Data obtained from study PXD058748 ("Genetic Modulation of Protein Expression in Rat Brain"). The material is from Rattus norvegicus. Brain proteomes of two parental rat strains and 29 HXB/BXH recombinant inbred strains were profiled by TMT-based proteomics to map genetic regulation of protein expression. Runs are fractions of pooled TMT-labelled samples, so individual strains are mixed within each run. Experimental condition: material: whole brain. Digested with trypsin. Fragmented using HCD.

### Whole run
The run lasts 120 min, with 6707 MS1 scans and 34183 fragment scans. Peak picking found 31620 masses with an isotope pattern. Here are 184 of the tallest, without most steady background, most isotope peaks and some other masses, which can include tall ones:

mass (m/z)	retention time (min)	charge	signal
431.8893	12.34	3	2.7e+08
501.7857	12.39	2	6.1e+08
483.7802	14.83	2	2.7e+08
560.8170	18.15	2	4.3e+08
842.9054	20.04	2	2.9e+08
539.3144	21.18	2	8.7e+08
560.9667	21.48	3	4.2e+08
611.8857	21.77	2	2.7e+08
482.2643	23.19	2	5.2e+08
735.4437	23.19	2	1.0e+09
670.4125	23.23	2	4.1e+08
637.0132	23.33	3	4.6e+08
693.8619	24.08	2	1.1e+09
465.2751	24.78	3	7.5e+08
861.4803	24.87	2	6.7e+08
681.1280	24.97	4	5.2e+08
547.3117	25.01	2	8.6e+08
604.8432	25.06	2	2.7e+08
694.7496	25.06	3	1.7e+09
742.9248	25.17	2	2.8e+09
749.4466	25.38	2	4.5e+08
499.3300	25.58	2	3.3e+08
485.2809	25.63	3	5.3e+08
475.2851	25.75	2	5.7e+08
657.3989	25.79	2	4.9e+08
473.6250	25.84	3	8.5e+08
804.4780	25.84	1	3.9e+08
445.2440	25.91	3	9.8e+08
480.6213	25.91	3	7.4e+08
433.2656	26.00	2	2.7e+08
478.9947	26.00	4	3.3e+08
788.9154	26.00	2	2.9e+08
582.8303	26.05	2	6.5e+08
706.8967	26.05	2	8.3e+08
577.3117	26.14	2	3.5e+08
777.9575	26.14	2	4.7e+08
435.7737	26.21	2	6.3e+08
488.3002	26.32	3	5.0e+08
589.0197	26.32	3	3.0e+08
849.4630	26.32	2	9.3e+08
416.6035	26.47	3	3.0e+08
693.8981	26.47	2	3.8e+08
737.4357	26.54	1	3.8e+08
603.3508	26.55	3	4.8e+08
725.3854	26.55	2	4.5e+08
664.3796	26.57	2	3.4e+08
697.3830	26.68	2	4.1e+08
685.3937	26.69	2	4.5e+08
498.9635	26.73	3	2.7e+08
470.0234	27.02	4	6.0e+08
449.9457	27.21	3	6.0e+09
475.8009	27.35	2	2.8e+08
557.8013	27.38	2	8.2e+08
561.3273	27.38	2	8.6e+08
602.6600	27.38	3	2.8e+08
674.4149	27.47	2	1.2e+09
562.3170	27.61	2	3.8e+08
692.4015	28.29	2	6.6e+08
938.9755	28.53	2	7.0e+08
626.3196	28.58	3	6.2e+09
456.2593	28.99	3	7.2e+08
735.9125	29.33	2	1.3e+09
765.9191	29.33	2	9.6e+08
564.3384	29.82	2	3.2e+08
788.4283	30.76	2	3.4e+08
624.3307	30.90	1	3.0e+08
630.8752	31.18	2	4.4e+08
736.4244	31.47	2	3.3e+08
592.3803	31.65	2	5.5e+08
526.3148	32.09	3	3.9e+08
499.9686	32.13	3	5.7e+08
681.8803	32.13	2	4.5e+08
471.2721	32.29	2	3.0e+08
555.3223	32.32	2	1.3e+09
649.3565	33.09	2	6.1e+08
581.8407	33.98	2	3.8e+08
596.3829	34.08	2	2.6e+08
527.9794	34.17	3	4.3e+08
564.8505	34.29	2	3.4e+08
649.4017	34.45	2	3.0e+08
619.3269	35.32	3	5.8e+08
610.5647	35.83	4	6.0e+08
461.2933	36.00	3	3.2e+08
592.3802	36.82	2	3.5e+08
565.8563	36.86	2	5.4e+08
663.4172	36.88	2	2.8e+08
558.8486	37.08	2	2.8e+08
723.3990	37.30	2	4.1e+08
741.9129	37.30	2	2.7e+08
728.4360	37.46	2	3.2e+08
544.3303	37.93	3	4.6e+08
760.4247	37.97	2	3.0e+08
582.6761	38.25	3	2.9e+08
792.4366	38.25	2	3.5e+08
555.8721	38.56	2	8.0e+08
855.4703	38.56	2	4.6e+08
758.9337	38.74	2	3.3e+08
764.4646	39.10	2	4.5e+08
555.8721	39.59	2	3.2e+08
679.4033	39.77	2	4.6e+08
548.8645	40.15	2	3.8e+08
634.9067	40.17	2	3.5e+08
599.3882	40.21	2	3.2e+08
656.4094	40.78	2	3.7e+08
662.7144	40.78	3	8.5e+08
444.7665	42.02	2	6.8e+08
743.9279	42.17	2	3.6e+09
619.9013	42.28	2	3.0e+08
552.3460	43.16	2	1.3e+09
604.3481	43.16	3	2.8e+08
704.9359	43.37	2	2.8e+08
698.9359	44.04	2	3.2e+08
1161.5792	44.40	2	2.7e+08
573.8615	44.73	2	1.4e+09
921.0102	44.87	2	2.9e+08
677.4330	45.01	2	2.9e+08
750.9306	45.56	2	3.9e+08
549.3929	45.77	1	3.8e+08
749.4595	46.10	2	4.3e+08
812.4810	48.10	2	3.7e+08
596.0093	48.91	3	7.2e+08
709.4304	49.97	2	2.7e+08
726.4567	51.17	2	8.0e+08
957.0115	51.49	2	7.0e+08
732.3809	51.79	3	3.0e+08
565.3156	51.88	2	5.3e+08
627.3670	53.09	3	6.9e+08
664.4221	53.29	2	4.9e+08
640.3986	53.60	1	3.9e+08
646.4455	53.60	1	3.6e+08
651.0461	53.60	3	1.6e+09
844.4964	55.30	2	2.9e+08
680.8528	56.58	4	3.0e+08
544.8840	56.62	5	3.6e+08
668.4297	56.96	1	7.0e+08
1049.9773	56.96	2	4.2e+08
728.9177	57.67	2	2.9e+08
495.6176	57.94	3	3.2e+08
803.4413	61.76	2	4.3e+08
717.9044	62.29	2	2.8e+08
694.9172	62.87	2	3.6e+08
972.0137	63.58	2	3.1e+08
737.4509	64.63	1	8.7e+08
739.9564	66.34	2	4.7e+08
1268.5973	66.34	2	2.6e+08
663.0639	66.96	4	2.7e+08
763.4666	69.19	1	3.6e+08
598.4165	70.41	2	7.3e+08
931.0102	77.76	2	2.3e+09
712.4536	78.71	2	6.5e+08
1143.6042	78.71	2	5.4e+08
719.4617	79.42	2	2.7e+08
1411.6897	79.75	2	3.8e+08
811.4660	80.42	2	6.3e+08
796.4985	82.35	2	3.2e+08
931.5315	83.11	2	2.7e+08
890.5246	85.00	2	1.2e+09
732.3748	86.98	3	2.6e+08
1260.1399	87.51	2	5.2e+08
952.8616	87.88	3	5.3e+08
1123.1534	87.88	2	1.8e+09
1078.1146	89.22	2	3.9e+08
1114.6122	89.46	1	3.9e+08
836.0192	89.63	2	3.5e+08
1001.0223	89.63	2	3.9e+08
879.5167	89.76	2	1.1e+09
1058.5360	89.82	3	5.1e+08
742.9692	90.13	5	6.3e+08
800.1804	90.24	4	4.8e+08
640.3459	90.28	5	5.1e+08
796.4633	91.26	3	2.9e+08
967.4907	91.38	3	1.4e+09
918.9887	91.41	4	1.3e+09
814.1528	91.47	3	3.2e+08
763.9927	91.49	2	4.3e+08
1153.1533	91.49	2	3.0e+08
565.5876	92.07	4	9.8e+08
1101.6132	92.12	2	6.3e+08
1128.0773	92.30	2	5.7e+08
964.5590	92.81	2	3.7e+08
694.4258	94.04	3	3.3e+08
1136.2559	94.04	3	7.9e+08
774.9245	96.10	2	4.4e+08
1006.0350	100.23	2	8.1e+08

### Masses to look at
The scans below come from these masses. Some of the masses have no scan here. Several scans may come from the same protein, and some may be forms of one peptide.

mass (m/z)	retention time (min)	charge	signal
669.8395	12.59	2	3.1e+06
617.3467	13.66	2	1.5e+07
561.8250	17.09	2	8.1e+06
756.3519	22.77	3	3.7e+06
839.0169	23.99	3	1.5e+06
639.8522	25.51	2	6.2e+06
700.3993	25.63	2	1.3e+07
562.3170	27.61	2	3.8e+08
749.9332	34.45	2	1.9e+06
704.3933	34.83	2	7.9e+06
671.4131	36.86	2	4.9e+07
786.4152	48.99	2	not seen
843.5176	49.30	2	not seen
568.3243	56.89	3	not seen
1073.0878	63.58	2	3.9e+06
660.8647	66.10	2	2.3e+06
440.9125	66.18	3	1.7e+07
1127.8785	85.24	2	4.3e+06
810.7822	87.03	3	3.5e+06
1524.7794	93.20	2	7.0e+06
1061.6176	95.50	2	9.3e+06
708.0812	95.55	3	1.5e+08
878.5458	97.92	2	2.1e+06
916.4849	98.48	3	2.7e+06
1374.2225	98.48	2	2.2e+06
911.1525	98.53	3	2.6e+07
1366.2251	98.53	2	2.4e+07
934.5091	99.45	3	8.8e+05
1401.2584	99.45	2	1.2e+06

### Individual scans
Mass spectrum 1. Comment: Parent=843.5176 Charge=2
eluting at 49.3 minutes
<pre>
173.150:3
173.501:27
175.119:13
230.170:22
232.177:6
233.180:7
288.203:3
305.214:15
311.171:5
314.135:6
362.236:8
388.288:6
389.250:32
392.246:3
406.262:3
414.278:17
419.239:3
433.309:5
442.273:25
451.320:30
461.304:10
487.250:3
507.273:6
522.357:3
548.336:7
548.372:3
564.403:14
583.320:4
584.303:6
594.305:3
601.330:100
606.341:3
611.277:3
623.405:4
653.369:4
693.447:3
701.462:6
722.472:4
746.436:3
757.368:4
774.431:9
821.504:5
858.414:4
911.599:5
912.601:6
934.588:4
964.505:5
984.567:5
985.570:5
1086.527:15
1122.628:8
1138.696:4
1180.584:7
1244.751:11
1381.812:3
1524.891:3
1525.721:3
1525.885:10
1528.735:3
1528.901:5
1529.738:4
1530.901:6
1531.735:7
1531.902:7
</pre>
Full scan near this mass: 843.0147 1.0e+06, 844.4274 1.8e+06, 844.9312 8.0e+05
Best match: [TMTpro]-HPNVIQELK[TMTpro], 0.90 / [TMTpro]-GVSPEPIHLK[TMTpro] as its M+1 isotope, 0.05
Source protein: Metal transporter CNNM2 (Cnnm2, Q5U2P1)
Marked peaks (top candidate):
* 451.320 = y1
* 564.403 = y2
* 693.447 = y3
* 821.504 = y4
* 934.588 = y5
* 1244.751 = y8
* 442.273 = b1
* 653.369 = b3
* 1122.628 = b7
* 433.309 = y1-H2O
* 414.278 = a1
* 311.171 = internal PNV
* 305.214 = cleaved tag
Further peaks fit a co-eluting peptide: [TMTpro]-SDSYTLDPDTLR/2 at m/z 843.93, with y1 175.119, y2 288.203, y3 389.250, b2 507.273, b3 594.305, y5 601.330, b4 757.368, b5 858.414, b7 1086.527, y10 1180.584

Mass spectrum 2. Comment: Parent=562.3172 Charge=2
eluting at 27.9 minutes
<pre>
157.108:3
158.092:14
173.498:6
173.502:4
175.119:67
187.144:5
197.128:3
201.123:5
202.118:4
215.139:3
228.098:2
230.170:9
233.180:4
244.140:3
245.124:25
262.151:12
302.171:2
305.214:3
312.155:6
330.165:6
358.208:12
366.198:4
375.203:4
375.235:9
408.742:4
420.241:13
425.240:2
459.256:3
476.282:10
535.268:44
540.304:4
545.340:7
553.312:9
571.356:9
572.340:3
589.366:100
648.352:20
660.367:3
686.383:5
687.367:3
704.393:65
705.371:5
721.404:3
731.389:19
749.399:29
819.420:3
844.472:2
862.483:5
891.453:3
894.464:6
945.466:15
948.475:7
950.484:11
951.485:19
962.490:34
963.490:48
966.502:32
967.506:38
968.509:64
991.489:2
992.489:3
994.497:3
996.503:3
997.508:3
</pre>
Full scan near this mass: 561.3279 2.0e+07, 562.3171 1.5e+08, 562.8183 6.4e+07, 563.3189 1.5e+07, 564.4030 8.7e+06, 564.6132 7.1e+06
Best match: [TMTpro]-DDLTLSR, 0.99
Source protein: Microtubule-associated protein 2 (Map2, P15146)
Marked peaks:
* 175.119 = y1
* 262.151 = y2
* 375.235 = y3
* 476.282 = y4
* 589.366 = y5
* 704.393 = y6
* 420.241 = b1
* 535.268 = b2
* 648.352 = b3
* 749.399 = b4
* 862.483 = b5
* 157.108 = y1-H2O
* 158.092 = y1-NH3
* 244.140 = y2-H2O
* 245.124 = y2-NH3
* 358.208 = y3-NH3
* 459.256 = y4-NH3
* 571.356 = y5-H2O
* 572.340 = y5-NH3
* 686.383 = y6-H2O
* 687.367 = y6-NH3
* 731.389 = b4-H2O
* 844.472 = b5-H2O
* 721.404 = a4
* 553.312 = precursor-H2O++
* 187.144 = internal LT-CO
* 197.128 = internal LT-H2O
* 201.123 = internal LS
* 215.139 = internal LT
* 302.171 = internal TLS
* 312.155 = internal DLT-H2O
* 330.165 = internal DLT
* 305.214 = cleaved tag

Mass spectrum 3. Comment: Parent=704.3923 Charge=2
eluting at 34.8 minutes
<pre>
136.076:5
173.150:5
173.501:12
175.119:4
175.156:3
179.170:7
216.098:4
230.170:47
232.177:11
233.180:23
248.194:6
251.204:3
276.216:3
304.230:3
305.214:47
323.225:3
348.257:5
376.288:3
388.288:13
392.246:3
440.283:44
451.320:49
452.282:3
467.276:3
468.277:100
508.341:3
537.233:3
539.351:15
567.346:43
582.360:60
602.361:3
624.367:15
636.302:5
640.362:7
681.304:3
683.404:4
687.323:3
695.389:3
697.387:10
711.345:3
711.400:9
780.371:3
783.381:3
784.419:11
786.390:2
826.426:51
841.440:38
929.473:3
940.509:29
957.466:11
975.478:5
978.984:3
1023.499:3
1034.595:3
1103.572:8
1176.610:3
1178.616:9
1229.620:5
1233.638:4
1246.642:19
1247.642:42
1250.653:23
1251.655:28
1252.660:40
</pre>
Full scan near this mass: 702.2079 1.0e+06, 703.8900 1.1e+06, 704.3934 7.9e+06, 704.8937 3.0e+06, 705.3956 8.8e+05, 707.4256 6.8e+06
Best match: [TMTpro]-YVGSDMK[TMTpro], 0.99
Source protein: Prolow-density lipoprotein receptor-related protein 1 (Lrp1, G3V928)
Marked peaks:
* 451.320 = y1
* 582.360 = y2
* 697.387 = y3
* 784.419 = y4
* 841.440 = y5
* 940.509 = y6
* 468.277 = b1
* 567.346 = b2
* 624.367 = b3
* 711.400 = b4
* 826.426 = b5
* 957.466 = b6
* 440.283 = a1
* 539.351 = a2
* 683.404 = a4
* 929.473 = a6
* 695.389 = precursor-H2O++
* 136.076 = Imm-Y
* 305.214 = cleaved tag

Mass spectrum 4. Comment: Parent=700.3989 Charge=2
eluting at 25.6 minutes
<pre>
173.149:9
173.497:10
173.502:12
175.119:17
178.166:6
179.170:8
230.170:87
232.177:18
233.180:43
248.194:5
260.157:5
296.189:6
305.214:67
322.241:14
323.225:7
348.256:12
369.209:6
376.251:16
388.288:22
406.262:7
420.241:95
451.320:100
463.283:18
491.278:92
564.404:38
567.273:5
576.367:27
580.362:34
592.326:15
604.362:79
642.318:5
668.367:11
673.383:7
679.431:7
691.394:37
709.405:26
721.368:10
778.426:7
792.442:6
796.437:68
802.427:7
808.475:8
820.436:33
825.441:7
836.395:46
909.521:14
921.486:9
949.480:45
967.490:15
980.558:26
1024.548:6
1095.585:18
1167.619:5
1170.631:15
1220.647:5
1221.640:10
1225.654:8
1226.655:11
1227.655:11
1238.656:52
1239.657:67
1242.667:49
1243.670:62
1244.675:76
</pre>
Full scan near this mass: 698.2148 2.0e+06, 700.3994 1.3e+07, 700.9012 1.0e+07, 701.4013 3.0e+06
Best match: [TMTpro]-ASEEDLK[TMTpro], 0.85
Source protein: Collagen alpha-5(VI) chain (Col6a5, A0A0G2JTX7)
Marked peaks:
* 451.320 = y1
* 564.404 = y2
* 679.431 = y3
* 808.475 = y4
* 1024.548 = y6
* 376.251 = b1
* 463.283 = b2
* 592.326 = b3
* 721.368 = b4
* 836.395 = b5
* 949.480 = b6
* 348.256 = a1
* 921.486 = a6
* 691.394 = precursor-H2O++
* 305.214 = cleaved tag

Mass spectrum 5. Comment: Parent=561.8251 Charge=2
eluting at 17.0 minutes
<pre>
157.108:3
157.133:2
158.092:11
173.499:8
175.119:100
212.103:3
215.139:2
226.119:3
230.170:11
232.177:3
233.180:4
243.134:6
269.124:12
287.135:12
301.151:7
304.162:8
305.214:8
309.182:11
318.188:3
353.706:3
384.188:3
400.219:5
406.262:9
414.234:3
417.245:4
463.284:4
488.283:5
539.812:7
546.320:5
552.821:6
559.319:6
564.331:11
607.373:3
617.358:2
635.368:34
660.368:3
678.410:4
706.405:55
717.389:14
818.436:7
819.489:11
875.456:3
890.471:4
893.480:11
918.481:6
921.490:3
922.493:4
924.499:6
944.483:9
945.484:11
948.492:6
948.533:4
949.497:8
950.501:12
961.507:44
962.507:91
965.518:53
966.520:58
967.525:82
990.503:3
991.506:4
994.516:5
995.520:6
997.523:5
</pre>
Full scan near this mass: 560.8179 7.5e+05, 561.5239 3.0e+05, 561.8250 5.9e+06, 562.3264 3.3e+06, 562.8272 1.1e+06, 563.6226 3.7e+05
Best match: [TMTpro]-TGTAAIER, 0.99
Source protein: RELT-like protein 2 (Rell2, Q5FVJ4)
Marked peaks:
* 175.119 = y1
* 304.162 = y2
* 417.245 = y3
* 488.283 = y4
* 559.319 = y5
* 660.368 = y6
* 717.389 = y7
* 406.262 = b1
* 463.284 = b2
* 564.331 = b3
* 635.368 = b4
* 706.405 = b5
* 819.489 = b6
* 948.533 = b7
* 157.108 = y1-H2O
* 158.092 = y1-NH3
* 287.135 = y2-NH3
* 400.219 = y3-NH3
* 546.320 = b3-H2O
* 617.358 = b4-H2O
* 607.373 = a4
* 678.410 = a5
* 552.821 = precursor-H2O++
* 301.151 = internal GTAA
* 305.214 = cleaved tag

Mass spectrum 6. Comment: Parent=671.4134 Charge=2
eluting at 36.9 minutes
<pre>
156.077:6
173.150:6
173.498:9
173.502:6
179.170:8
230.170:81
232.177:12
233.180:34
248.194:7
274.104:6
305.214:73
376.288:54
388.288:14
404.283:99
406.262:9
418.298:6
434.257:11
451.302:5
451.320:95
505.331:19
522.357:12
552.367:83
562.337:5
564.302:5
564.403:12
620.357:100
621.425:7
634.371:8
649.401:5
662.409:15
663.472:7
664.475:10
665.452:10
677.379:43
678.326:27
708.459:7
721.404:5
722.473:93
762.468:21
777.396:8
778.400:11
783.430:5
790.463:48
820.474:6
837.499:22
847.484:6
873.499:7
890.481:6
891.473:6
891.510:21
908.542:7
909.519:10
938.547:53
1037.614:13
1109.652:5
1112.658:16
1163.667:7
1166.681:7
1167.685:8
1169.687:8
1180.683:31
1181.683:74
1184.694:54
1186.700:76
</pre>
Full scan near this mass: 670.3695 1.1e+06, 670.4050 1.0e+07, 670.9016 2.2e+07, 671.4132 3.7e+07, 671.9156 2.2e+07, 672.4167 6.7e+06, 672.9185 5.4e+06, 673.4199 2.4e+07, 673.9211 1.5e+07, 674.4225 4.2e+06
Best match: [TMTpro]-VTDGITK[TMTpro], 0.99
Source protein: Microtubule-associated protein 2 (Map2, P15146)
Marked peaks:
* 451.320 = y1
* 552.367 = y2
* 665.452 = y3
* 722.473 = y4
* 837.499 = y5
* 938.547 = y6
* 404.283 = b1
* 505.331 = b2
* 620.357 = b3
* 677.379 = b4
* 790.463 = b5
* 891.510 = b6
* 820.474 = y5-NH3
* 873.499 = b6-H2O
* 376.288 = a1
* 762.468 = a5
* 662.409 = precursor-H2O++
* 274.104 = internal TDG
* 305.214 = cleaved tag

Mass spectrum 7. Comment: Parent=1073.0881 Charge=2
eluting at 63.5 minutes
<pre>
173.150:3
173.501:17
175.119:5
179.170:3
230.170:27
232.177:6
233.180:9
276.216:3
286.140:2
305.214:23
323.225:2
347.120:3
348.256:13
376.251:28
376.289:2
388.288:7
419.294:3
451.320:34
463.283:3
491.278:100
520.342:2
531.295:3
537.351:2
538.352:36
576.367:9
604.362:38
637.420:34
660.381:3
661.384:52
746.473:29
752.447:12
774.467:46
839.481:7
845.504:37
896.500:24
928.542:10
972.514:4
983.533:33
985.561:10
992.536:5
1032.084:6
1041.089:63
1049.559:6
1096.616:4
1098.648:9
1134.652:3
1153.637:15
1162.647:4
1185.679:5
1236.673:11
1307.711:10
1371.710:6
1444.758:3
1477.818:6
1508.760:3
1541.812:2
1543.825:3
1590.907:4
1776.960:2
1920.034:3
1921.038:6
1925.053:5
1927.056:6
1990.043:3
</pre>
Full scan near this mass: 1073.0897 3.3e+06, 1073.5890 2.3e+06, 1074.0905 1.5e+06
Best match: [TMTpro]-ADIGIAM[Oxidation]GISGSDVSK[TMTpro], 0.99
Source protein: Sodium/potassium-transporting ATPase subunit alpha-2 (Atp1a2, P06686)
Marked peaks:
* 451.320 = y1
* 538.352 = y2
* 637.420 = y3
* 752.447 = y4
* 839.481 = y5
* 896.500 = y6
* 983.533 = y7
* 1096.616 = y8
* 1153.637 = y9
* 1371.710 = y11
* 1541.812 = y13
* 376.251 = b1
* 491.278 = b2
* 604.362 = b3
* 661.384 = b4
* 774.467 = b5
* 845.504 = b6
* 992.536 = b7
* 1049.559 = b8
* 1162.647 = b9
* 1508.760 = b13
* 520.342 = y2-H2O
* 1236.673 = y10-CH4SO
* 1307.711 = y11-CH4SO
* 1477.818 = y13-CH4SO
* 1590.907 = y14-CH4SO
* 928.542 = b7-CH4SO
* 985.561 = b8-CH4SO
* 1098.648 = b9-CH4SO
* 1185.679 = b10-CH4SO
* 1444.758 = b13-CH4SO
* 1543.825 = b14-CH4SO
* 348.256 = a1
* 463.283 = a2
* 576.367 = a3
* 746.473 = a5
* 1134.652 = a9
* 1041.089 = precursor-CH4SO++
* 286.140 = internal DIG
* 347.120 = internal SGSD
* 305.214 = cleaved tag

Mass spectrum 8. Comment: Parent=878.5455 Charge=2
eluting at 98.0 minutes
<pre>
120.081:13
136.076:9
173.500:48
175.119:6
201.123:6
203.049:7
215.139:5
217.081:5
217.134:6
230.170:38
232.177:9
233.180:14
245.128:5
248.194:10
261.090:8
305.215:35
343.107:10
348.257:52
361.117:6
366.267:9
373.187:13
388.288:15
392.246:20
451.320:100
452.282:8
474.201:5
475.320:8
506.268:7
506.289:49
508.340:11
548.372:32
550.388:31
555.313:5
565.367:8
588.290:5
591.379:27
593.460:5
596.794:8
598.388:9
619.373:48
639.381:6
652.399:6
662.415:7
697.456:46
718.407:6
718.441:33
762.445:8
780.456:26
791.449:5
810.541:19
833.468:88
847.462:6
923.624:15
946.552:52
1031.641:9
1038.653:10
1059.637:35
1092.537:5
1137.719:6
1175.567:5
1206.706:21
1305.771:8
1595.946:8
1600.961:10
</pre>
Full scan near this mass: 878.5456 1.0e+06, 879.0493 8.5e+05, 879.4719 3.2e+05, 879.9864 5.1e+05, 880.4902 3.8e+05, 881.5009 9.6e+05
Best match: [TMTpro]-SNIVDLLFVK[TMTpro], 0.99
Source protein: Metal transporter CNNM2 (Cnnm2, Q5U2P1)
Marked peaks:
* 451.320 = y1
* 550.388 = y2
* 697.456 = y3
* 810.541 = y4
* 923.624 = y5
* 1038.653 = y6
* 1137.719 = y7
* 392.246 = b1
* 506.289 = b2
* 619.373 = b3
* 718.441 = b4
* 833.468 = b5
* 946.552 = b6
* 1059.637 = b7
* 1206.706 = b8
* 1305.771 = b9
* 591.379 = a3
* 1031.641 = a7
* 120.081 = Imm-F
* 305.215 = cleaved tag

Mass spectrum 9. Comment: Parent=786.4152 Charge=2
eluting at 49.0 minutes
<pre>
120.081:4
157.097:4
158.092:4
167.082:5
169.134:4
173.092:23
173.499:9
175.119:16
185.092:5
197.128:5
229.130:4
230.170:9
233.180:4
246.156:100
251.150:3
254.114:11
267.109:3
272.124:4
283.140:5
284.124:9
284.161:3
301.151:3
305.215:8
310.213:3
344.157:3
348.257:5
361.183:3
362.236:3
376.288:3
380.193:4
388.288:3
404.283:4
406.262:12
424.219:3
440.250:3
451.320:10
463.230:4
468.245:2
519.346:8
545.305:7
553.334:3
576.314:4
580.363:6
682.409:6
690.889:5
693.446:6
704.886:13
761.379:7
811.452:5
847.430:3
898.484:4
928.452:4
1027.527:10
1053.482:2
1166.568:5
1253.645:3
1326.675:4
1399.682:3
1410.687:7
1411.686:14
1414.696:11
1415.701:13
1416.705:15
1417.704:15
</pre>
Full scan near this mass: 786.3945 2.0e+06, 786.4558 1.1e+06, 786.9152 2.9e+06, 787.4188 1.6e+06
Best match: [TMTpro]-TLYESELADAR, 0.99
Source protein: Lamin B2 (Lmnb2, D3ZLC1)
Marked peaks:
* 175.119 = y1
* 246.156 = y2
* 361.183 = y3
* 545.305 = y5
* 761.379 = y7
* 1053.482 = y9
* 1166.568 = y10
* 406.262 = b1
* 519.346 = b2
* 682.409 = b3
* 811.452 = b4
* 898.484 = b5
* 1027.527 = b6
* 1326.675 = b9
* 158.092 = y1-NH3
* 229.130 = y2-NH3
* 344.157 = y3-NH3
* 305.215 = cleaved tag

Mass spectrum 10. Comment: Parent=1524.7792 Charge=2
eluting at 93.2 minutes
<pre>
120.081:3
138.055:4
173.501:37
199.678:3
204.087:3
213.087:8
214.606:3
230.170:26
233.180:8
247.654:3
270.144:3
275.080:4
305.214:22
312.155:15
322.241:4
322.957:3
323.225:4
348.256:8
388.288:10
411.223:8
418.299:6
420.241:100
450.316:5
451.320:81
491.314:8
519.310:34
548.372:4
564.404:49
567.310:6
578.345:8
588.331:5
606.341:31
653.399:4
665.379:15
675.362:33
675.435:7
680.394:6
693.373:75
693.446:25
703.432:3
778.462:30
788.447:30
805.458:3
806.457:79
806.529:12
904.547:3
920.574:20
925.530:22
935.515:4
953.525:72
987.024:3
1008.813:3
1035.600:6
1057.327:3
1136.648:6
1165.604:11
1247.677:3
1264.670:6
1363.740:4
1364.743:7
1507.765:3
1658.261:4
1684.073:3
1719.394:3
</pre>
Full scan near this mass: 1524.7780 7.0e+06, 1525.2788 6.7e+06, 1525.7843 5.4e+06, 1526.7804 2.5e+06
Best match: [TMTpro]-DVSSLFPDVVNC[Carbamidomethyl]M[Oxidation]QTDNLELK[TMTpro], 0.99
Source protein: AP-2 complex subunit beta (Ap2b1, P62944)
Marked peaks:
* 451.320 = y1
* 564.404 = y2
* 693.446 = y3
* 806.529 = y4
* 920.574 = y5
* 1035.600 = y6
* 1136.648 = y7
* 420.241 = b1
* 519.310 = b2
* 606.341 = b3
* 693.373 = b4
* 806.457 = b5
* 953.525 = b6
* 1165.604 = b8
* 1264.670 = b9
* 1363.740 = b10
* 675.435 = y3-H2O
* 1247.677 = y8-NH3
* 1507.765 = y10-CH4SO
* 588.331 = b3-H2O
* 675.362 = b4-H2O
* 788.447 = b5-H2O
* 935.515 = b6-H2O
* 491.314 = a2
* 578.345 = a3
* 665.379 = a4
* 778.462 = a5
* 925.530 = a6
* 213.087 = internal PD
* 275.080 = internal NC[Carbamidomethyl]
* 312.155 = internal PDV
* 411.223 = internal PDVV
* 120.081 = Imm-F
* 305.214 = cleaved tag

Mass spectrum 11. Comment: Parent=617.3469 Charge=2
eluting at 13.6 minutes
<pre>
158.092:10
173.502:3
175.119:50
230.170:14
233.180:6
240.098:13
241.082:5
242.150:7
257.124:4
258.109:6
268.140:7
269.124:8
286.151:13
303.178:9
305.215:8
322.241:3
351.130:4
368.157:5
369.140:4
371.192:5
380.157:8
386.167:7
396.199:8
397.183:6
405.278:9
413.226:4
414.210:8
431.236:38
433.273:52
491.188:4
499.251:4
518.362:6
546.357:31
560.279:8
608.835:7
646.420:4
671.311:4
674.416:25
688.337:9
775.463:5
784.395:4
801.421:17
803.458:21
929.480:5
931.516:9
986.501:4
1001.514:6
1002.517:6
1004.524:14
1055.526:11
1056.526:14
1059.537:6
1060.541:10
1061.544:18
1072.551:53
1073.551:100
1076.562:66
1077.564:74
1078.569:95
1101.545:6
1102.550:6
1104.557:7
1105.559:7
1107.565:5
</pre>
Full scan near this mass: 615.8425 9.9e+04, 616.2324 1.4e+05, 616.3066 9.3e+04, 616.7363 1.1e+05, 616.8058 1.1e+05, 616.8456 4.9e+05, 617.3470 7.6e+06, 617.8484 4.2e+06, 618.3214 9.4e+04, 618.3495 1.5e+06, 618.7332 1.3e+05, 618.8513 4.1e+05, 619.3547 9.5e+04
Best match: [TMTpro]-QLQEQQR, 0.99
Source protein: ENAH, actin regulator (Enah, A0A8I6GMP8)
Marked peaks:
* 175.119 = y1
* 303.178 = y2
* 431.236 = y3
* 560.279 = y4
* 688.337 = y5
* 801.421 = y6
* 433.273 = b1
* 546.357 = b2
* 674.416 = b3
* 803.458 = b4
* 931.516 = b5
* 158.092 = y1-NH3
* 286.151 = y2-NH3
* 413.226 = y3-H2O
* 414.210 = y3-NH3
* 671.311 = y5-NH3
* 784.395 = y6-NH3
* 405.278 = a1
* 518.362 = a2
* 646.420 = a3
* 775.463 = a4
* 608.835 = precursor-NH3++
* 368.157 = internal QEQ-H2O
* 371.192 = internal LQE
* 386.167 = internal QEQ
* 499.251 = internal LQEQ
* 305.215 = cleaved tag

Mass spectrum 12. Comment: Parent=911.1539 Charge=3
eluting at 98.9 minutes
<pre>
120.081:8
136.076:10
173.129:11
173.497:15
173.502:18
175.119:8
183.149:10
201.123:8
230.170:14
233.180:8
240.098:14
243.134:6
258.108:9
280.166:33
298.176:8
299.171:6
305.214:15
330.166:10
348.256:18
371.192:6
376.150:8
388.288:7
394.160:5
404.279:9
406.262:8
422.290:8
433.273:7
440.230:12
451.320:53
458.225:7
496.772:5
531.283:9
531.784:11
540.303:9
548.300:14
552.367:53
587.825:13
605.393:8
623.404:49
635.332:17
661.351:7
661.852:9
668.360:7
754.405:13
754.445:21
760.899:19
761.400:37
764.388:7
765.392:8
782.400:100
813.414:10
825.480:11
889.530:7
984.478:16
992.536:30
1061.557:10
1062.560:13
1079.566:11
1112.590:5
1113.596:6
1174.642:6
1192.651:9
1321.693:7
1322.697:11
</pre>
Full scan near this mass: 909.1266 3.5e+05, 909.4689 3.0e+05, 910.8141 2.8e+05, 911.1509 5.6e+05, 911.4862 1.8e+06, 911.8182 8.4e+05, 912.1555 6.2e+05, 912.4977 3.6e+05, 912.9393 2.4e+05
Best match: [TMTpro]-QDSFPISLEQAVTDAAMATK[TMTpro], 0.99
Source protein: Microtubule-associated protein 2 (Map2, P15146)
Marked peaks:
* 451.320 = y1
* 552.367 = y2
* 623.404 = y3
* 754.445 = y4
* 825.480 = y5
* 1112.590 = y8
* 433.273 = b1
* 548.300 = b2
* 635.332 = b3
* 782.400 = b4
* 992.536 = b6
* 1079.566 = b7
* 1192.651 = b8
* 1321.693 = b9
* 605.393 = y3-H2O
* 761.400 = y12-H2O++
* 764.388 = b4-H2O
* 1061.557 = b7-H2O
* 1174.642 = b8-H2O
* 754.405 = a4
* 173.129 = internal IS-CO
* 201.123 = internal IS
* 240.098 = internal EQ-H2O
* 243.134 = internal LE
* 258.108 = internal EQ
* 280.166 = internal PIS-H2O
* 298.176 = internal PIS
* 299.171 = internal QAV
* 330.166 = internal SLE
* 371.192 = internal LEQ
* 458.225 = internal SLEQ
* 540.303 = internal PISLE
* 668.360 = internal PISLEQ
* 120.081 = Imm-F
* 305.214 = cleaved tag
* 1062.560 = b7-H2O isotope
* 1113.596 = y8 isotope
* 1322.697 = b9 isotope

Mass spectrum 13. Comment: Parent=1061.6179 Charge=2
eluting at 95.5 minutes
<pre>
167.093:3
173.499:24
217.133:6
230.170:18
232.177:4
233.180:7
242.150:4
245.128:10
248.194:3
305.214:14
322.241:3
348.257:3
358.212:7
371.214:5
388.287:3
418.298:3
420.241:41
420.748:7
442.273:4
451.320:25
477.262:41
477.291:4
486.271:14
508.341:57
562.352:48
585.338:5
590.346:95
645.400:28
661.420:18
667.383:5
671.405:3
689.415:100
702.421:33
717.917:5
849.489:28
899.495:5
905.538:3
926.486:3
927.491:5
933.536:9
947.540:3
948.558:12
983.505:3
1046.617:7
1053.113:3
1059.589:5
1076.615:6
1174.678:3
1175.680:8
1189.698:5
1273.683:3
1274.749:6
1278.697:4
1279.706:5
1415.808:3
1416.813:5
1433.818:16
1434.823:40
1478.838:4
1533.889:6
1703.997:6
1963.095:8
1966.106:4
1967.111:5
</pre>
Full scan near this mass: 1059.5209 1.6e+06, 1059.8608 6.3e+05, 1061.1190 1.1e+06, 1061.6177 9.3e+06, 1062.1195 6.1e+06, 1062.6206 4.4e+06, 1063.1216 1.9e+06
Best match: [TMTpro]-DGIVPFLQVFGHGK[TMTpro], 0.99
Source protein: Solute carrier family 12 member 5 (Slc12a5, Q63633)
Marked peaks:
* 451.320 = y1
* 508.341 = y2
* 645.400 = y3
* 702.421 = y4
* 849.489 = y5
* 948.558 = y6
* 1076.615 = y7
* 1189.698 = y8
* 1433.818 = y10
* 420.241 = b1
* 477.262 = b2
* 590.346 = b3
* 689.415 = b4
* 933.536 = b6
* 1046.617 = b7
* 1174.678 = b8
* 1059.589 = y7-NH3
* 671.405 = b4-H2O
* 562.352 = a3
* 661.420 = a4
* 905.538 = a6
* 1053.113 = precursor-NH3++
* 217.133 = internal PF-CO
* 242.150 = internal LQ
* 245.128 = internal PF
* 358.212 = internal PFL
* 486.271 = internal PFLQ
* 585.338 = internal PFLQV
* 305.214 = cleaved tag

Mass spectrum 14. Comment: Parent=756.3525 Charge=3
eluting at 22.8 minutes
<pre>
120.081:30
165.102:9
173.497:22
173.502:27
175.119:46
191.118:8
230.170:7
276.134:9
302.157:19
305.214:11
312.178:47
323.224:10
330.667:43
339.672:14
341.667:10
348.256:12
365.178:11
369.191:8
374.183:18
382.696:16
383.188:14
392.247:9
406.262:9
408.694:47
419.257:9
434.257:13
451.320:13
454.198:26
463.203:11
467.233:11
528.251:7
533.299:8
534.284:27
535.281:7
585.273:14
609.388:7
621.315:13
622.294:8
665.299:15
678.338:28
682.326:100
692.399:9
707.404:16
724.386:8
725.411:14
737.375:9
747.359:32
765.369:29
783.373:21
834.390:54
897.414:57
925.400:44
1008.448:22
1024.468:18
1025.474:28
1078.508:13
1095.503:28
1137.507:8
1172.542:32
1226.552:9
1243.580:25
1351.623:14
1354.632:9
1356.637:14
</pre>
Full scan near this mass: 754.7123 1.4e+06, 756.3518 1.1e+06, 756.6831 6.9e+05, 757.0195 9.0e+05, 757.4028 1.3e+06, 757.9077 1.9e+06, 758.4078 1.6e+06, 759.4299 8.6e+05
Best match: [TMTpro]-GGDSGSC[Carbamidomethyl]VAFQNTPGSEHR, 0.99
Source protein: Solute carrier family 25 member 3 (Tmpo, A0A8I6AFR4)
Marked peaks:
* 175.119 = y1
* 312.178 = y2
* 528.251 = y4
* 585.273 = y5
* 682.326 = y6
* 341.667 = y6++
* 783.373 = y7
* 897.414 = y8
* 1025.474 = y9
* 1172.542 = y10
* 1243.580 = y11
* 622.294 = y11++
* 419.257 = b2
* 534.284 = b3
* 621.315 = b4
* 678.338 = b5
* 765.369 = b6
* 925.400 = b7
* 1024.468 = b8
* 1095.503 = b9
* 665.299 = y6-NH3
* 383.188 = y7-H2O++
* 1008.448 = y9-NH3
* 1226.552 = y11-NH3
* 747.359 = b6-H2O
* 737.375 = a6
* 276.134 = internal FQ
* 120.081 = Imm-F
* 305.214 = cleaved tag

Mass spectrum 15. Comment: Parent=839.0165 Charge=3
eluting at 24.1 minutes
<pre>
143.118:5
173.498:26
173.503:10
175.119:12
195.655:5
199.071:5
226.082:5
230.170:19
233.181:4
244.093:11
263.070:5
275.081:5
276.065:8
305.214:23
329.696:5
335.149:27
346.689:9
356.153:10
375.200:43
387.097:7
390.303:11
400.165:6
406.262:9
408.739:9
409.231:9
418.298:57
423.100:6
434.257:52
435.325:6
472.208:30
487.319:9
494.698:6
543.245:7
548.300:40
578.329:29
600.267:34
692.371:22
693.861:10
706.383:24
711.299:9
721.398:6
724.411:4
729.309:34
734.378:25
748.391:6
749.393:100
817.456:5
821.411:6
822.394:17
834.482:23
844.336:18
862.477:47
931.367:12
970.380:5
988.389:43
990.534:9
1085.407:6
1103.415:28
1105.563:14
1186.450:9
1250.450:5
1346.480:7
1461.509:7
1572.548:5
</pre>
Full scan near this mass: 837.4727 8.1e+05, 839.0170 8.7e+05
Best match: [TMTpro]-LC[Carbamidomethyl]NGIQDC[Carbamidomethyl]M[Oxidation]DGSDEGAHC[Carbamidomethyl]R, 0.99
Source protein: Prolow-density lipoprotein receptor-related protein 1 (Lrp1, G3V928)
Marked peaks:
* 175.119 = y1
* 335.149 = y2
* 472.208 = y3
* 543.245 = y4
* 600.267 = y5
* 729.309 = y6
* 844.336 = y7
* 931.367 = y8
* 988.389 = y9
* 494.698 = y9++
* 1103.415 = y10
* 1250.450 = y11
* 418.298 = b1
* 578.329 = b2
* 692.371 = b3
* 749.393 = b4
* 862.477 = b5
* 990.534 = b6
* 1105.563 = b7
* 711.299 = y6-H2O
* 356.153 = y6-H2O++
* 970.380 = y9-H2O
* 1085.407 = y10-H2O
* 1186.450 = y11-CH4SO
* 1346.480 = y12-CH4SO
* 1461.509 = y13-CH4SO
* 390.303 = a1
* 721.398 = a4
* 834.482 = a5
* 244.093 = internal QD
* 263.070 = internal M[Oxidation]D
* 275.081 = internal C[Carbamidomethyl]N
* 276.065 = internal DC[Carbamidomethyl]
* 423.100 = internal DC[Carbamidomethyl]M[Oxidation]
* 305.214 = cleaved tag

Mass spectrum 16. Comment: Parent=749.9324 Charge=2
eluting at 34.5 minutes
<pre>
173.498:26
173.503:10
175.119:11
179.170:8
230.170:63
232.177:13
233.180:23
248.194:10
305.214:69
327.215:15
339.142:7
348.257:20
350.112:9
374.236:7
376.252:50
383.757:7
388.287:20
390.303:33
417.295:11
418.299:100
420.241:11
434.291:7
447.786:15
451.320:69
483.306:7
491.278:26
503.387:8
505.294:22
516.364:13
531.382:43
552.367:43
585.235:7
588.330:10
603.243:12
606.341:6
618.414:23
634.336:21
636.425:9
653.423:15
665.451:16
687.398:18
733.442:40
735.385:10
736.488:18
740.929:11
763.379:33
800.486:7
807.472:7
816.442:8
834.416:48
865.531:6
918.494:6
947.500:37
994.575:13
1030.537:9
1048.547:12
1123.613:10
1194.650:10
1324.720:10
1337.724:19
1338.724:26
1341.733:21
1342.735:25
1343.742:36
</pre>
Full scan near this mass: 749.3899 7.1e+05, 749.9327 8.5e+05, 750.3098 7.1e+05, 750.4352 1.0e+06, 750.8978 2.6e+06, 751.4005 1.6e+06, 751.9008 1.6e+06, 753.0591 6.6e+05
Best match: [TMTpro]-AEEEALTK[TMTpro], 0.99
Source protein: Cingulin-like 1 (Cgnl1, A0ABK0LKA5)
Marked peaks:
* 451.320 = y1
* 552.367 = y2
* 665.451 = y3
* 736.488 = y4
* 865.531 = y5
* 994.575 = y6
* 1123.613 = y7
* 376.252 = b1
* 505.294 = b2
* 634.336 = b3
* 763.379 = b4
* 834.416 = b5
* 947.500 = b6
* 1048.547 = b7
* 434.291 = y1-NH3
* 1030.537 = b7-H2O
* 348.257 = a1
* 606.341 = a3
* 735.385 = a4
* 740.929 = precursor-H2O++
* 305.214 = cleaved tag

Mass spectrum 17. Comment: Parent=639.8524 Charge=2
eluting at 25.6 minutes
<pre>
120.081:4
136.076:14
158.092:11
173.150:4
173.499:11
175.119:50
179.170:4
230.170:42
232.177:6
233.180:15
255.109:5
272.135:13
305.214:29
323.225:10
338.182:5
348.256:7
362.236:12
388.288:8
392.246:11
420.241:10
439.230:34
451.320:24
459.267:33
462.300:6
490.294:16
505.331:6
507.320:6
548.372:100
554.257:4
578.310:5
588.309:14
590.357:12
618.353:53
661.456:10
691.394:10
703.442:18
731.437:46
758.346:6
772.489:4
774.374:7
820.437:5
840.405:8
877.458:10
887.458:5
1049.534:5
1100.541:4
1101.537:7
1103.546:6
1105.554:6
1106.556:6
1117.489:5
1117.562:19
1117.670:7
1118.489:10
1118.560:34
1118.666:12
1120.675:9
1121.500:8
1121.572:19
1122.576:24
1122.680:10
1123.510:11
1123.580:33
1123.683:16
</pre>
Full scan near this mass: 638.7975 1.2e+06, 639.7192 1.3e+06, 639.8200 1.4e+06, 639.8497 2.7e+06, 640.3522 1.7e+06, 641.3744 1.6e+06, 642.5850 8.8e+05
Best match: [TMTpro]-SLGEEGLNR, 0.99
Source protein: 1-phosphatidylinositol 4,5-bisphosphate phosphodiesterase beta-3 (Plcb3, Q99JE6)
Marked peaks:
* 175.119 = y1
* 459.267 = y4
* 588.309 = y5
* 774.374 = y7
* 887.458 = y8
* 392.246 = b1
* 505.331 = b2
* 691.394 = b4
* 820.437 = b5
* 877.458 = b6
* 158.092 = y1-NH3
* 272.135 = y2-NH3
* 305.214 = cleaved tag

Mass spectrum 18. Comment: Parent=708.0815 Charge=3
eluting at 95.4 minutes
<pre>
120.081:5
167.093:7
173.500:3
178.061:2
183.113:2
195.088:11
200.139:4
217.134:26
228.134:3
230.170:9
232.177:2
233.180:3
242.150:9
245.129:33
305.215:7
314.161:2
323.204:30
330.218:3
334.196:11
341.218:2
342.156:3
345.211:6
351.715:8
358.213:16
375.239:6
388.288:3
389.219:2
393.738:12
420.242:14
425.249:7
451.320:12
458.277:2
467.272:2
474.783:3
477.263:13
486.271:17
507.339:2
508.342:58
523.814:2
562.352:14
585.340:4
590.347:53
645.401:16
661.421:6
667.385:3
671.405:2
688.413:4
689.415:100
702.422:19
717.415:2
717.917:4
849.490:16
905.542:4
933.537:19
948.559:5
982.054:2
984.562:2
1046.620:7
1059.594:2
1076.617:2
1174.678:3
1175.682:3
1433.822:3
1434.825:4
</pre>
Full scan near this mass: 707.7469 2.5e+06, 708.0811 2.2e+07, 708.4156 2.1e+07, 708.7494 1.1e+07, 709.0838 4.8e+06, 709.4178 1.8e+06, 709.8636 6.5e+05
The same neutral mass as scan 13, in a different charge state and at about the same time. Shared peaks include scan 13's y1, y2, y3, y4, y5, y6, y7 and y10.
Best match: [TMTpro]-DGIVPFLQVFGHGK[TMTpro], 0.99
Source protein: Solute carrier family 12 member 5 (Slc12a5, Q63633)
Marked peaks:
* 451.320 = y1
* 508.342 = y2
* 645.401 = y3
* 323.204 = y3++
* 702.422 = y4
* 351.715 = y4++
* 849.490 = y5
* 425.249 = y5++
* 948.559 = y6
* 474.783 = y6++
* 1076.617 = y7
* 1433.822 = y10
* 717.415 = y10++
* 420.242 = b1
* 477.263 = b2
* 590.347 = b3
* 689.415 = b4
* 933.537 = b6
* 1046.620 = b7
* 1174.678 = b8
* 1059.594 = y7-NH3
* 671.405 = b4-H2O
* 562.352 = a3
* 661.421 = a4
* 905.542 = a6
* 167.093 = internal GH-CO
* 195.088 = internal GH
* 200.139 = internal QV-CO
* 217.134 = internal PF-CO
* 228.134 = internal QV
* 242.150 = internal LQ
* 245.129 = internal PF
* 341.218 = internal LQV
* 342.156 = internal FGH
* 358.213 = internal PFL
* 389.219 = internal FLQ
* 486.271 = internal PFLQ
* 585.340 = internal PFLQV
* 120.081 = Imm-F
* 305.215 = cleaved tag
* 717.917 = y10++ isotope
* 1175.682 = b8 isotope
* 1434.825 = y10 isotope

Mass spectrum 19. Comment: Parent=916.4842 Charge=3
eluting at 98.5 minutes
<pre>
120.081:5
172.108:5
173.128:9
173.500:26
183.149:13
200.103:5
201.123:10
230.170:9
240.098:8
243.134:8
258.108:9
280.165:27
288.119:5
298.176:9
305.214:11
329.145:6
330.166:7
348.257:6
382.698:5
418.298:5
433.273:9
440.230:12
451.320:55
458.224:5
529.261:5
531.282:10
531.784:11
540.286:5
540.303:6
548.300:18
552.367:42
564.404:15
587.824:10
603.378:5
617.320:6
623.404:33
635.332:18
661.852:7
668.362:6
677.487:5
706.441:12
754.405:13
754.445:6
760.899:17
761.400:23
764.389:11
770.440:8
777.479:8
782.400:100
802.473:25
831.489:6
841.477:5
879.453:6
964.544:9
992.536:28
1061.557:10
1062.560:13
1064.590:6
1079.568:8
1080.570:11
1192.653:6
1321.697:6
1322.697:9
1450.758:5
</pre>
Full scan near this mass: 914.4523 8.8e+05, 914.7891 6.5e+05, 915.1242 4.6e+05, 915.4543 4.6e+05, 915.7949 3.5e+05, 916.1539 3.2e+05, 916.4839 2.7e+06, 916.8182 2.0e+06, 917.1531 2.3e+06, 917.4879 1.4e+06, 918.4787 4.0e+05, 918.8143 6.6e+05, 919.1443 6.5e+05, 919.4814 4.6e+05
Against scan 12, this peptide measures about 15.99 Da heavier. The peaks in common include scan 12's b4, b6, b7, b8, b9, y1, y2 and y3. Moved by the same mass: that scan's y4 to 770.440, y5 to 841.477.
Best match: [TMTpro]-QDSFPISLEQAVTDAAM[Oxidation]ATK[TMTpro], 0.99
Source protein: Microtubule-associated protein 2 (Map2, P15146)
Marked peaks:
* 451.320 = y1
* 552.367 = y2
* 623.404 = y3
* 770.440 = y4
* 841.477 = y5
* 433.273 = b1
* 548.300 = b2
* 635.332 = b3
* 782.400 = b4
* 879.453 = b5
* 992.536 = b6
* 1079.568 = b7
* 1192.653 = b8
* 1321.697 = b9
* 706.441 = y4-CH4SO
* 777.479 = y5-CH4SO
* 1064.590 = y8-CH4SO
* 617.320 = b3-H2O
* 764.389 = b4-H2O
* 1061.557 = b7-H2O
* 754.405 = a4
* 964.544 = a6
* 172.108 = internal QA-CO
* 173.128 = internal IS-CO
* 200.103 = internal QA
* 201.123 = internal IS
* 240.098 = internal EQ-H2O
* 243.134 = internal LE
* 258.108 = internal EQ
* 280.165 = internal PIS-H2O
* 288.119 = internal TDA
* 298.176 = internal PIS
* 329.145 = internal EQA
* 330.166 = internal SLE
* 458.224 = internal SLEQ
* 540.303 = internal PISLE
* 668.362 = internal PISLEQ
* 120.081 = Imm-F
* 305.214 = cleaved tag
* 1062.560 = b7-H2O isotope
* 1322.697 = b9 isotope

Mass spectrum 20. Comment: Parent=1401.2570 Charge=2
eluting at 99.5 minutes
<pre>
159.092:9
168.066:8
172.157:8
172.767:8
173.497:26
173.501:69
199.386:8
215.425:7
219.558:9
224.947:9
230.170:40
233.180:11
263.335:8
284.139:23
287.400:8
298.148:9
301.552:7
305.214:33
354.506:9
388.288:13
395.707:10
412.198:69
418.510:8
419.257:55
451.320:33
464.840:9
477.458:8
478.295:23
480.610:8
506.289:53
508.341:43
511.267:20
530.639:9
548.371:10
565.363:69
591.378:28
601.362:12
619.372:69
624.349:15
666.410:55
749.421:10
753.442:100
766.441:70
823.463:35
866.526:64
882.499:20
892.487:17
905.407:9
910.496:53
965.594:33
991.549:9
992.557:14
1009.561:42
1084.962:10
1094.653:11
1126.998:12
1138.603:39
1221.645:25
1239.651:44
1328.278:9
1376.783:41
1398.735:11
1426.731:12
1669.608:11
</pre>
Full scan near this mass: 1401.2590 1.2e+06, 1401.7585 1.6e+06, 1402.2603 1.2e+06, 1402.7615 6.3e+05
Best match: [TMTpro]-NSLFGSVETWPWQVLSTGGK[TMTpro], 0.99
Source protein: Heme-binding protein 1 (Hebp1, A0A9K3Y6Z3)
Marked peaks:
* 451.320 = y1
* 508.341 = y2
* 565.363 = y3
* 666.410 = y4
* 753.442 = y5
* 866.526 = y6
* 965.594 = y7
* 1376.783 = y10
* 419.257 = b1
* 506.289 = b2
* 619.372 = b3
* 766.441 = b4
* 823.463 = b5
* 910.496 = b6
* 1009.561 = b7
* 1138.603 = b8
* 1239.651 = b9
* 601.362 = b3-H2O
* 749.421 = b4-NH3
* 892.487 = b6-H2O
* 991.549 = b7-H2O
* 1221.645 = b9-H2O
* 478.295 = a2
* 591.378 = a3
* 882.499 = a6
* 284.139 = internal WP
* 412.198 = internal PWQ
* 511.267 = internal PWQV
* 624.349 = internal PWQVL
* 159.092 = Imm-W
* 305.214 = cleaved tag

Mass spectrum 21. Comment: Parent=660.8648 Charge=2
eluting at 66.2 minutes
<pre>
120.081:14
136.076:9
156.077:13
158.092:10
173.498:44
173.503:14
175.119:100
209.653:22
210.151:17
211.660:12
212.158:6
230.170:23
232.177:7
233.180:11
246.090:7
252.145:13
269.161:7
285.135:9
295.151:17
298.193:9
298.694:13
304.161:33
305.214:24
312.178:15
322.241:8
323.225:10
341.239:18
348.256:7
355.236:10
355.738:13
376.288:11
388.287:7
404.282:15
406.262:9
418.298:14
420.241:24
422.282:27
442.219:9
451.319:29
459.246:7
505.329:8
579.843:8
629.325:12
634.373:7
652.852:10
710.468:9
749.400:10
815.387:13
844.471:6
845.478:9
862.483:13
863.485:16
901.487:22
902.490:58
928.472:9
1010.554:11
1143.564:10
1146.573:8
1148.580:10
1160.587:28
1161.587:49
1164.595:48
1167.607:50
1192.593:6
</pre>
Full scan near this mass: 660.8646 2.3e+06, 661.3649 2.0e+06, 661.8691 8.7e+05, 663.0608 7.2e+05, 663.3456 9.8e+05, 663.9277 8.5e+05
Best match: [TMTpro]-DLESLFHR, 0.98
Source protein: Lamin B2 (Lmnb2, D3ZLC1)
Marked peaks:
* 175.119 = y1
* 312.178 = y2
* 459.246 = y3
* 901.487 = y7
* 420.241 = b1
* 749.400 = b4
* 862.483 = b5
* 158.092 = y1-NH3
* 295.151 = y2-NH3
* 442.219 = y3-NH3
* 844.471 = b5-H2O
* 505.329 = a2
* 634.373 = a3
* 120.081 = Imm-F
* 305.214 = cleaved tag

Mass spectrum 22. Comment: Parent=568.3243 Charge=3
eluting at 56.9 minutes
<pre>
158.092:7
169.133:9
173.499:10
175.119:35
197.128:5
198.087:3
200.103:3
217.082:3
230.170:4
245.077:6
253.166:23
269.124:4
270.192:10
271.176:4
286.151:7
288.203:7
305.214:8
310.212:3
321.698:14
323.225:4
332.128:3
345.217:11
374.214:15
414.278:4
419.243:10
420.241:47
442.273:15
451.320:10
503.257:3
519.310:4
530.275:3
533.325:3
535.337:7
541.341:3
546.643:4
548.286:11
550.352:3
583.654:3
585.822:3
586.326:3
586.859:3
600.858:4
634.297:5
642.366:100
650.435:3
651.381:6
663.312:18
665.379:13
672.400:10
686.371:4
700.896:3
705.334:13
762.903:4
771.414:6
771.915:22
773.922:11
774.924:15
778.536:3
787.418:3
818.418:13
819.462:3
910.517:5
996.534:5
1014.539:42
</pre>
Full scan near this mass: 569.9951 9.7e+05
Best match: [TMTpro]-DLRPVLAMEAQR, 0.99
Source protein: Integrin subunit alpha D (Itgam, A0A0G2K4L8)
Marked peaks:
* 175.119 = y1
* 374.214 = y3
* 503.257 = y4
* 634.297 = y5
* 705.334 = y6
* 818.418 = y7
* 1014.539 = y9
* 585.822 = y10++
* 642.366 = y11++
* 420.241 = b1
* 533.325 = b2
* 345.217 = b3++
* 535.337 = b7++
* 600.858 = b8++
* 665.379 = b9++
* 700.896 = b10++
* 158.092 = y1-NH3
* 286.151 = y2-NH3
* 996.534 = y9-H2O
* 672.400 = b3-NH3
* 169.133 = internal PV-CO
* 197.128 = internal PV
* 200.103 = internal AQ
* 270.192 = internal LR
* 310.212 = internal PVL
* 332.128 = internal AME
* 305.214 = cleaved tag
* 586.326 = y10++ isotope

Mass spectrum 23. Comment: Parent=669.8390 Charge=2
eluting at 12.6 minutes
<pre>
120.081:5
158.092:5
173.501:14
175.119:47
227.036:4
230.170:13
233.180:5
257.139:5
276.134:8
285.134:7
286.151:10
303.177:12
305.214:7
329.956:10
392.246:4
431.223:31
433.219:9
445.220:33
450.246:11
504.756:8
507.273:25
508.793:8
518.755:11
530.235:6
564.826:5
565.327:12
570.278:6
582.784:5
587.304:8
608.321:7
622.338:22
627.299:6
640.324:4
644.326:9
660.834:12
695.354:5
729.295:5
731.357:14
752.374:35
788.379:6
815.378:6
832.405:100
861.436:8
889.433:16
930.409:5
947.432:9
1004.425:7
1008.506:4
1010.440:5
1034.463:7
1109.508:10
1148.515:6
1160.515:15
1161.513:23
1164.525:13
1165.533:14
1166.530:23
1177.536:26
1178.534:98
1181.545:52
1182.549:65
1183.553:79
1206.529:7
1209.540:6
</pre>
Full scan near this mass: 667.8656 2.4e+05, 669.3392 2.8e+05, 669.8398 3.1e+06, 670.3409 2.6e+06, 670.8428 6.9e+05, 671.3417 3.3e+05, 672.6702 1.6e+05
Best match: [TMTpro]-SDTSGHFQR, 0.99
Source protein: Annexin (Anxa11, A0ABK0LL21)
Marked peaks:
* 175.119 = y1
* 303.177 = y2
* 450.246 = y3
* 587.304 = y4
* 644.326 = y5
* 731.357 = y6
* 832.405 = y7
* 947.432 = y8
* 392.246 = b1
* 507.273 = b2
* 608.321 = b3
* 695.354 = b4
* 752.374 = b5
* 889.433 = b6
* 445.220 = b6++
* 518.755 = b7++
* 582.784 = b8++
* 158.092 = y1-NH3
* 286.151 = y2-NH3
* 433.219 = y3-NH3
* 570.278 = y4-NH3
* 627.299 = y5-NH3
* 815.378 = y7-NH3
* 930.409 = y8-NH3
* 861.436 = a6
* 660.834 = precursor-H2O++
* 120.081 = Imm-F
* 305.214 = cleaved tag

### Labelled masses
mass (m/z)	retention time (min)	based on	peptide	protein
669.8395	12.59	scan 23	[TMTpro]-SDTSGHFQR	Anxa11
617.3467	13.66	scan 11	[TMTpro]-QLQEQQR	Enah
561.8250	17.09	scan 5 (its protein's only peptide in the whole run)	[TMTpro]-TGTAAIER	Rell2 (rests on one peptide)
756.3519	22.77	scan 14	[TMTpro]-GGDSGSC[Carbamidomethyl]VAFQNTPGSEHR	Tmpo
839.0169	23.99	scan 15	[TMTpro]-LC[Carbamidomethyl]NGIQDC[Carbamidomethyl]M[Oxidation]DGSDEGAHC[Carbamidomethyl]R	Lrp1
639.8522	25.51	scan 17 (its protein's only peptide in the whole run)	[TMTpro]-SLGEEGLNR	Plcb3 (rests on one peptide)
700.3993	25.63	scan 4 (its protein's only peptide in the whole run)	[TMTpro]-ASEEDLK[TMTpro]	Col6a5 (rests on one peptide)
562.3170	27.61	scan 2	[TMTpro]-DDLTLSR	Map2
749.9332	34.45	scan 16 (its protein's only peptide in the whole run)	[TMTpro]-AEEEALTK[TMTpro]	Cgnl1 (rests on one peptide)
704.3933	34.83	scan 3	[TMTpro]-YVGSDMK[TMTpro]	Lrp1
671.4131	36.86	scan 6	[TMTpro]-VTDGITK[TMTpro]	Map2
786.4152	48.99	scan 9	[TMTpro]-TLYESELADAR	Lmnb2
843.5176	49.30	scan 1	[TMTpro]-HPNVIQELK[TMTpro]	Cnnm2
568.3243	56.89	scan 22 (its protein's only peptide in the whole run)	[TMTpro]-DLRPVLAMEAQR	Itgam (rests on one peptide)
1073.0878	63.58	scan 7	[TMTpro]-ADIGIAM[Oxidation]GISGSDVSK[TMTpro]	Atp1a2
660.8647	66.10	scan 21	[TMTpro]-DLESLFHR	Lmnb2
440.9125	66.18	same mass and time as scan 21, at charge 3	[TMTpro]-DLESLFHR	Lmnb2
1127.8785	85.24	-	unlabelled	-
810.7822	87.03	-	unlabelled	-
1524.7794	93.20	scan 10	[TMTpro]-DVSSLFPDVVNC[Carbamidomethyl]M[Oxidation]QTDNLELK[TMTpro]	Ap2b1
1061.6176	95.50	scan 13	[TMTpro]-DGIVPFLQVFGHGK[TMTpro]	Slc12a5
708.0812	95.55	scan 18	[TMTpro]-DGIVPFLQVFGHGK[TMTpro]	Slc12a5
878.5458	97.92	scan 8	[TMTpro]-SNIVDLLFVK[TMTpro]	Cnnm2
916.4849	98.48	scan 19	[TMTpro]-QDSFPISLEQAVTDAAM[Oxidation]ATK[TMTpro]	Map2
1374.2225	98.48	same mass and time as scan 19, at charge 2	[TMTpro]-QDSFPISLEQAVTDAAM[Oxidation]ATK[TMTpro]	Map2
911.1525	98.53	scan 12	[TMTpro]-QDSFPISLEQAVTDAAMATK[TMTpro]	Map2
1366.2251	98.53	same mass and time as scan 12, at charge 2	[TMTpro]-QDSFPISLEQAVTDAAMATK[TMTpro]	Map2
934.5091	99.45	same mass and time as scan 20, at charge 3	[TMTpro]-NSLFGSVETWPWQVLSTGGK[TMTpro]	Hebp1
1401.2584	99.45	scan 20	[TMTpro]-NSLFGSVETWPWQVLSTGGK[TMTpro]	Hebp1

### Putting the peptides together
- Scans 1 and 8: 2 peptides of Metal transporter CNNM2 (Cnnm2, Q5U2P1). These scans cover residues 489-498 and 655-663 of its 875 residues.
- Scans 2, 6, 12 and 19: 3 peptides of Microtubule-associated protein 2 (Map2, P15146). These scans cover residues 496-515, 682-688 and 1534-1540 of its 1861 residues.
- Scans 3 and 15: 2 peptides of Prolow-density lipoprotein receptor-related protein 1 (Lrp1, G3V928). These scans cover residues 92-110 and 2449-2455 of its 4545 residues.
- Scans 9 and 21: 2 peptides of Lamin B2 (Lmnb2, D3ZLC1). These scans cover residues 90-100 and 147-154 of its 640 residues.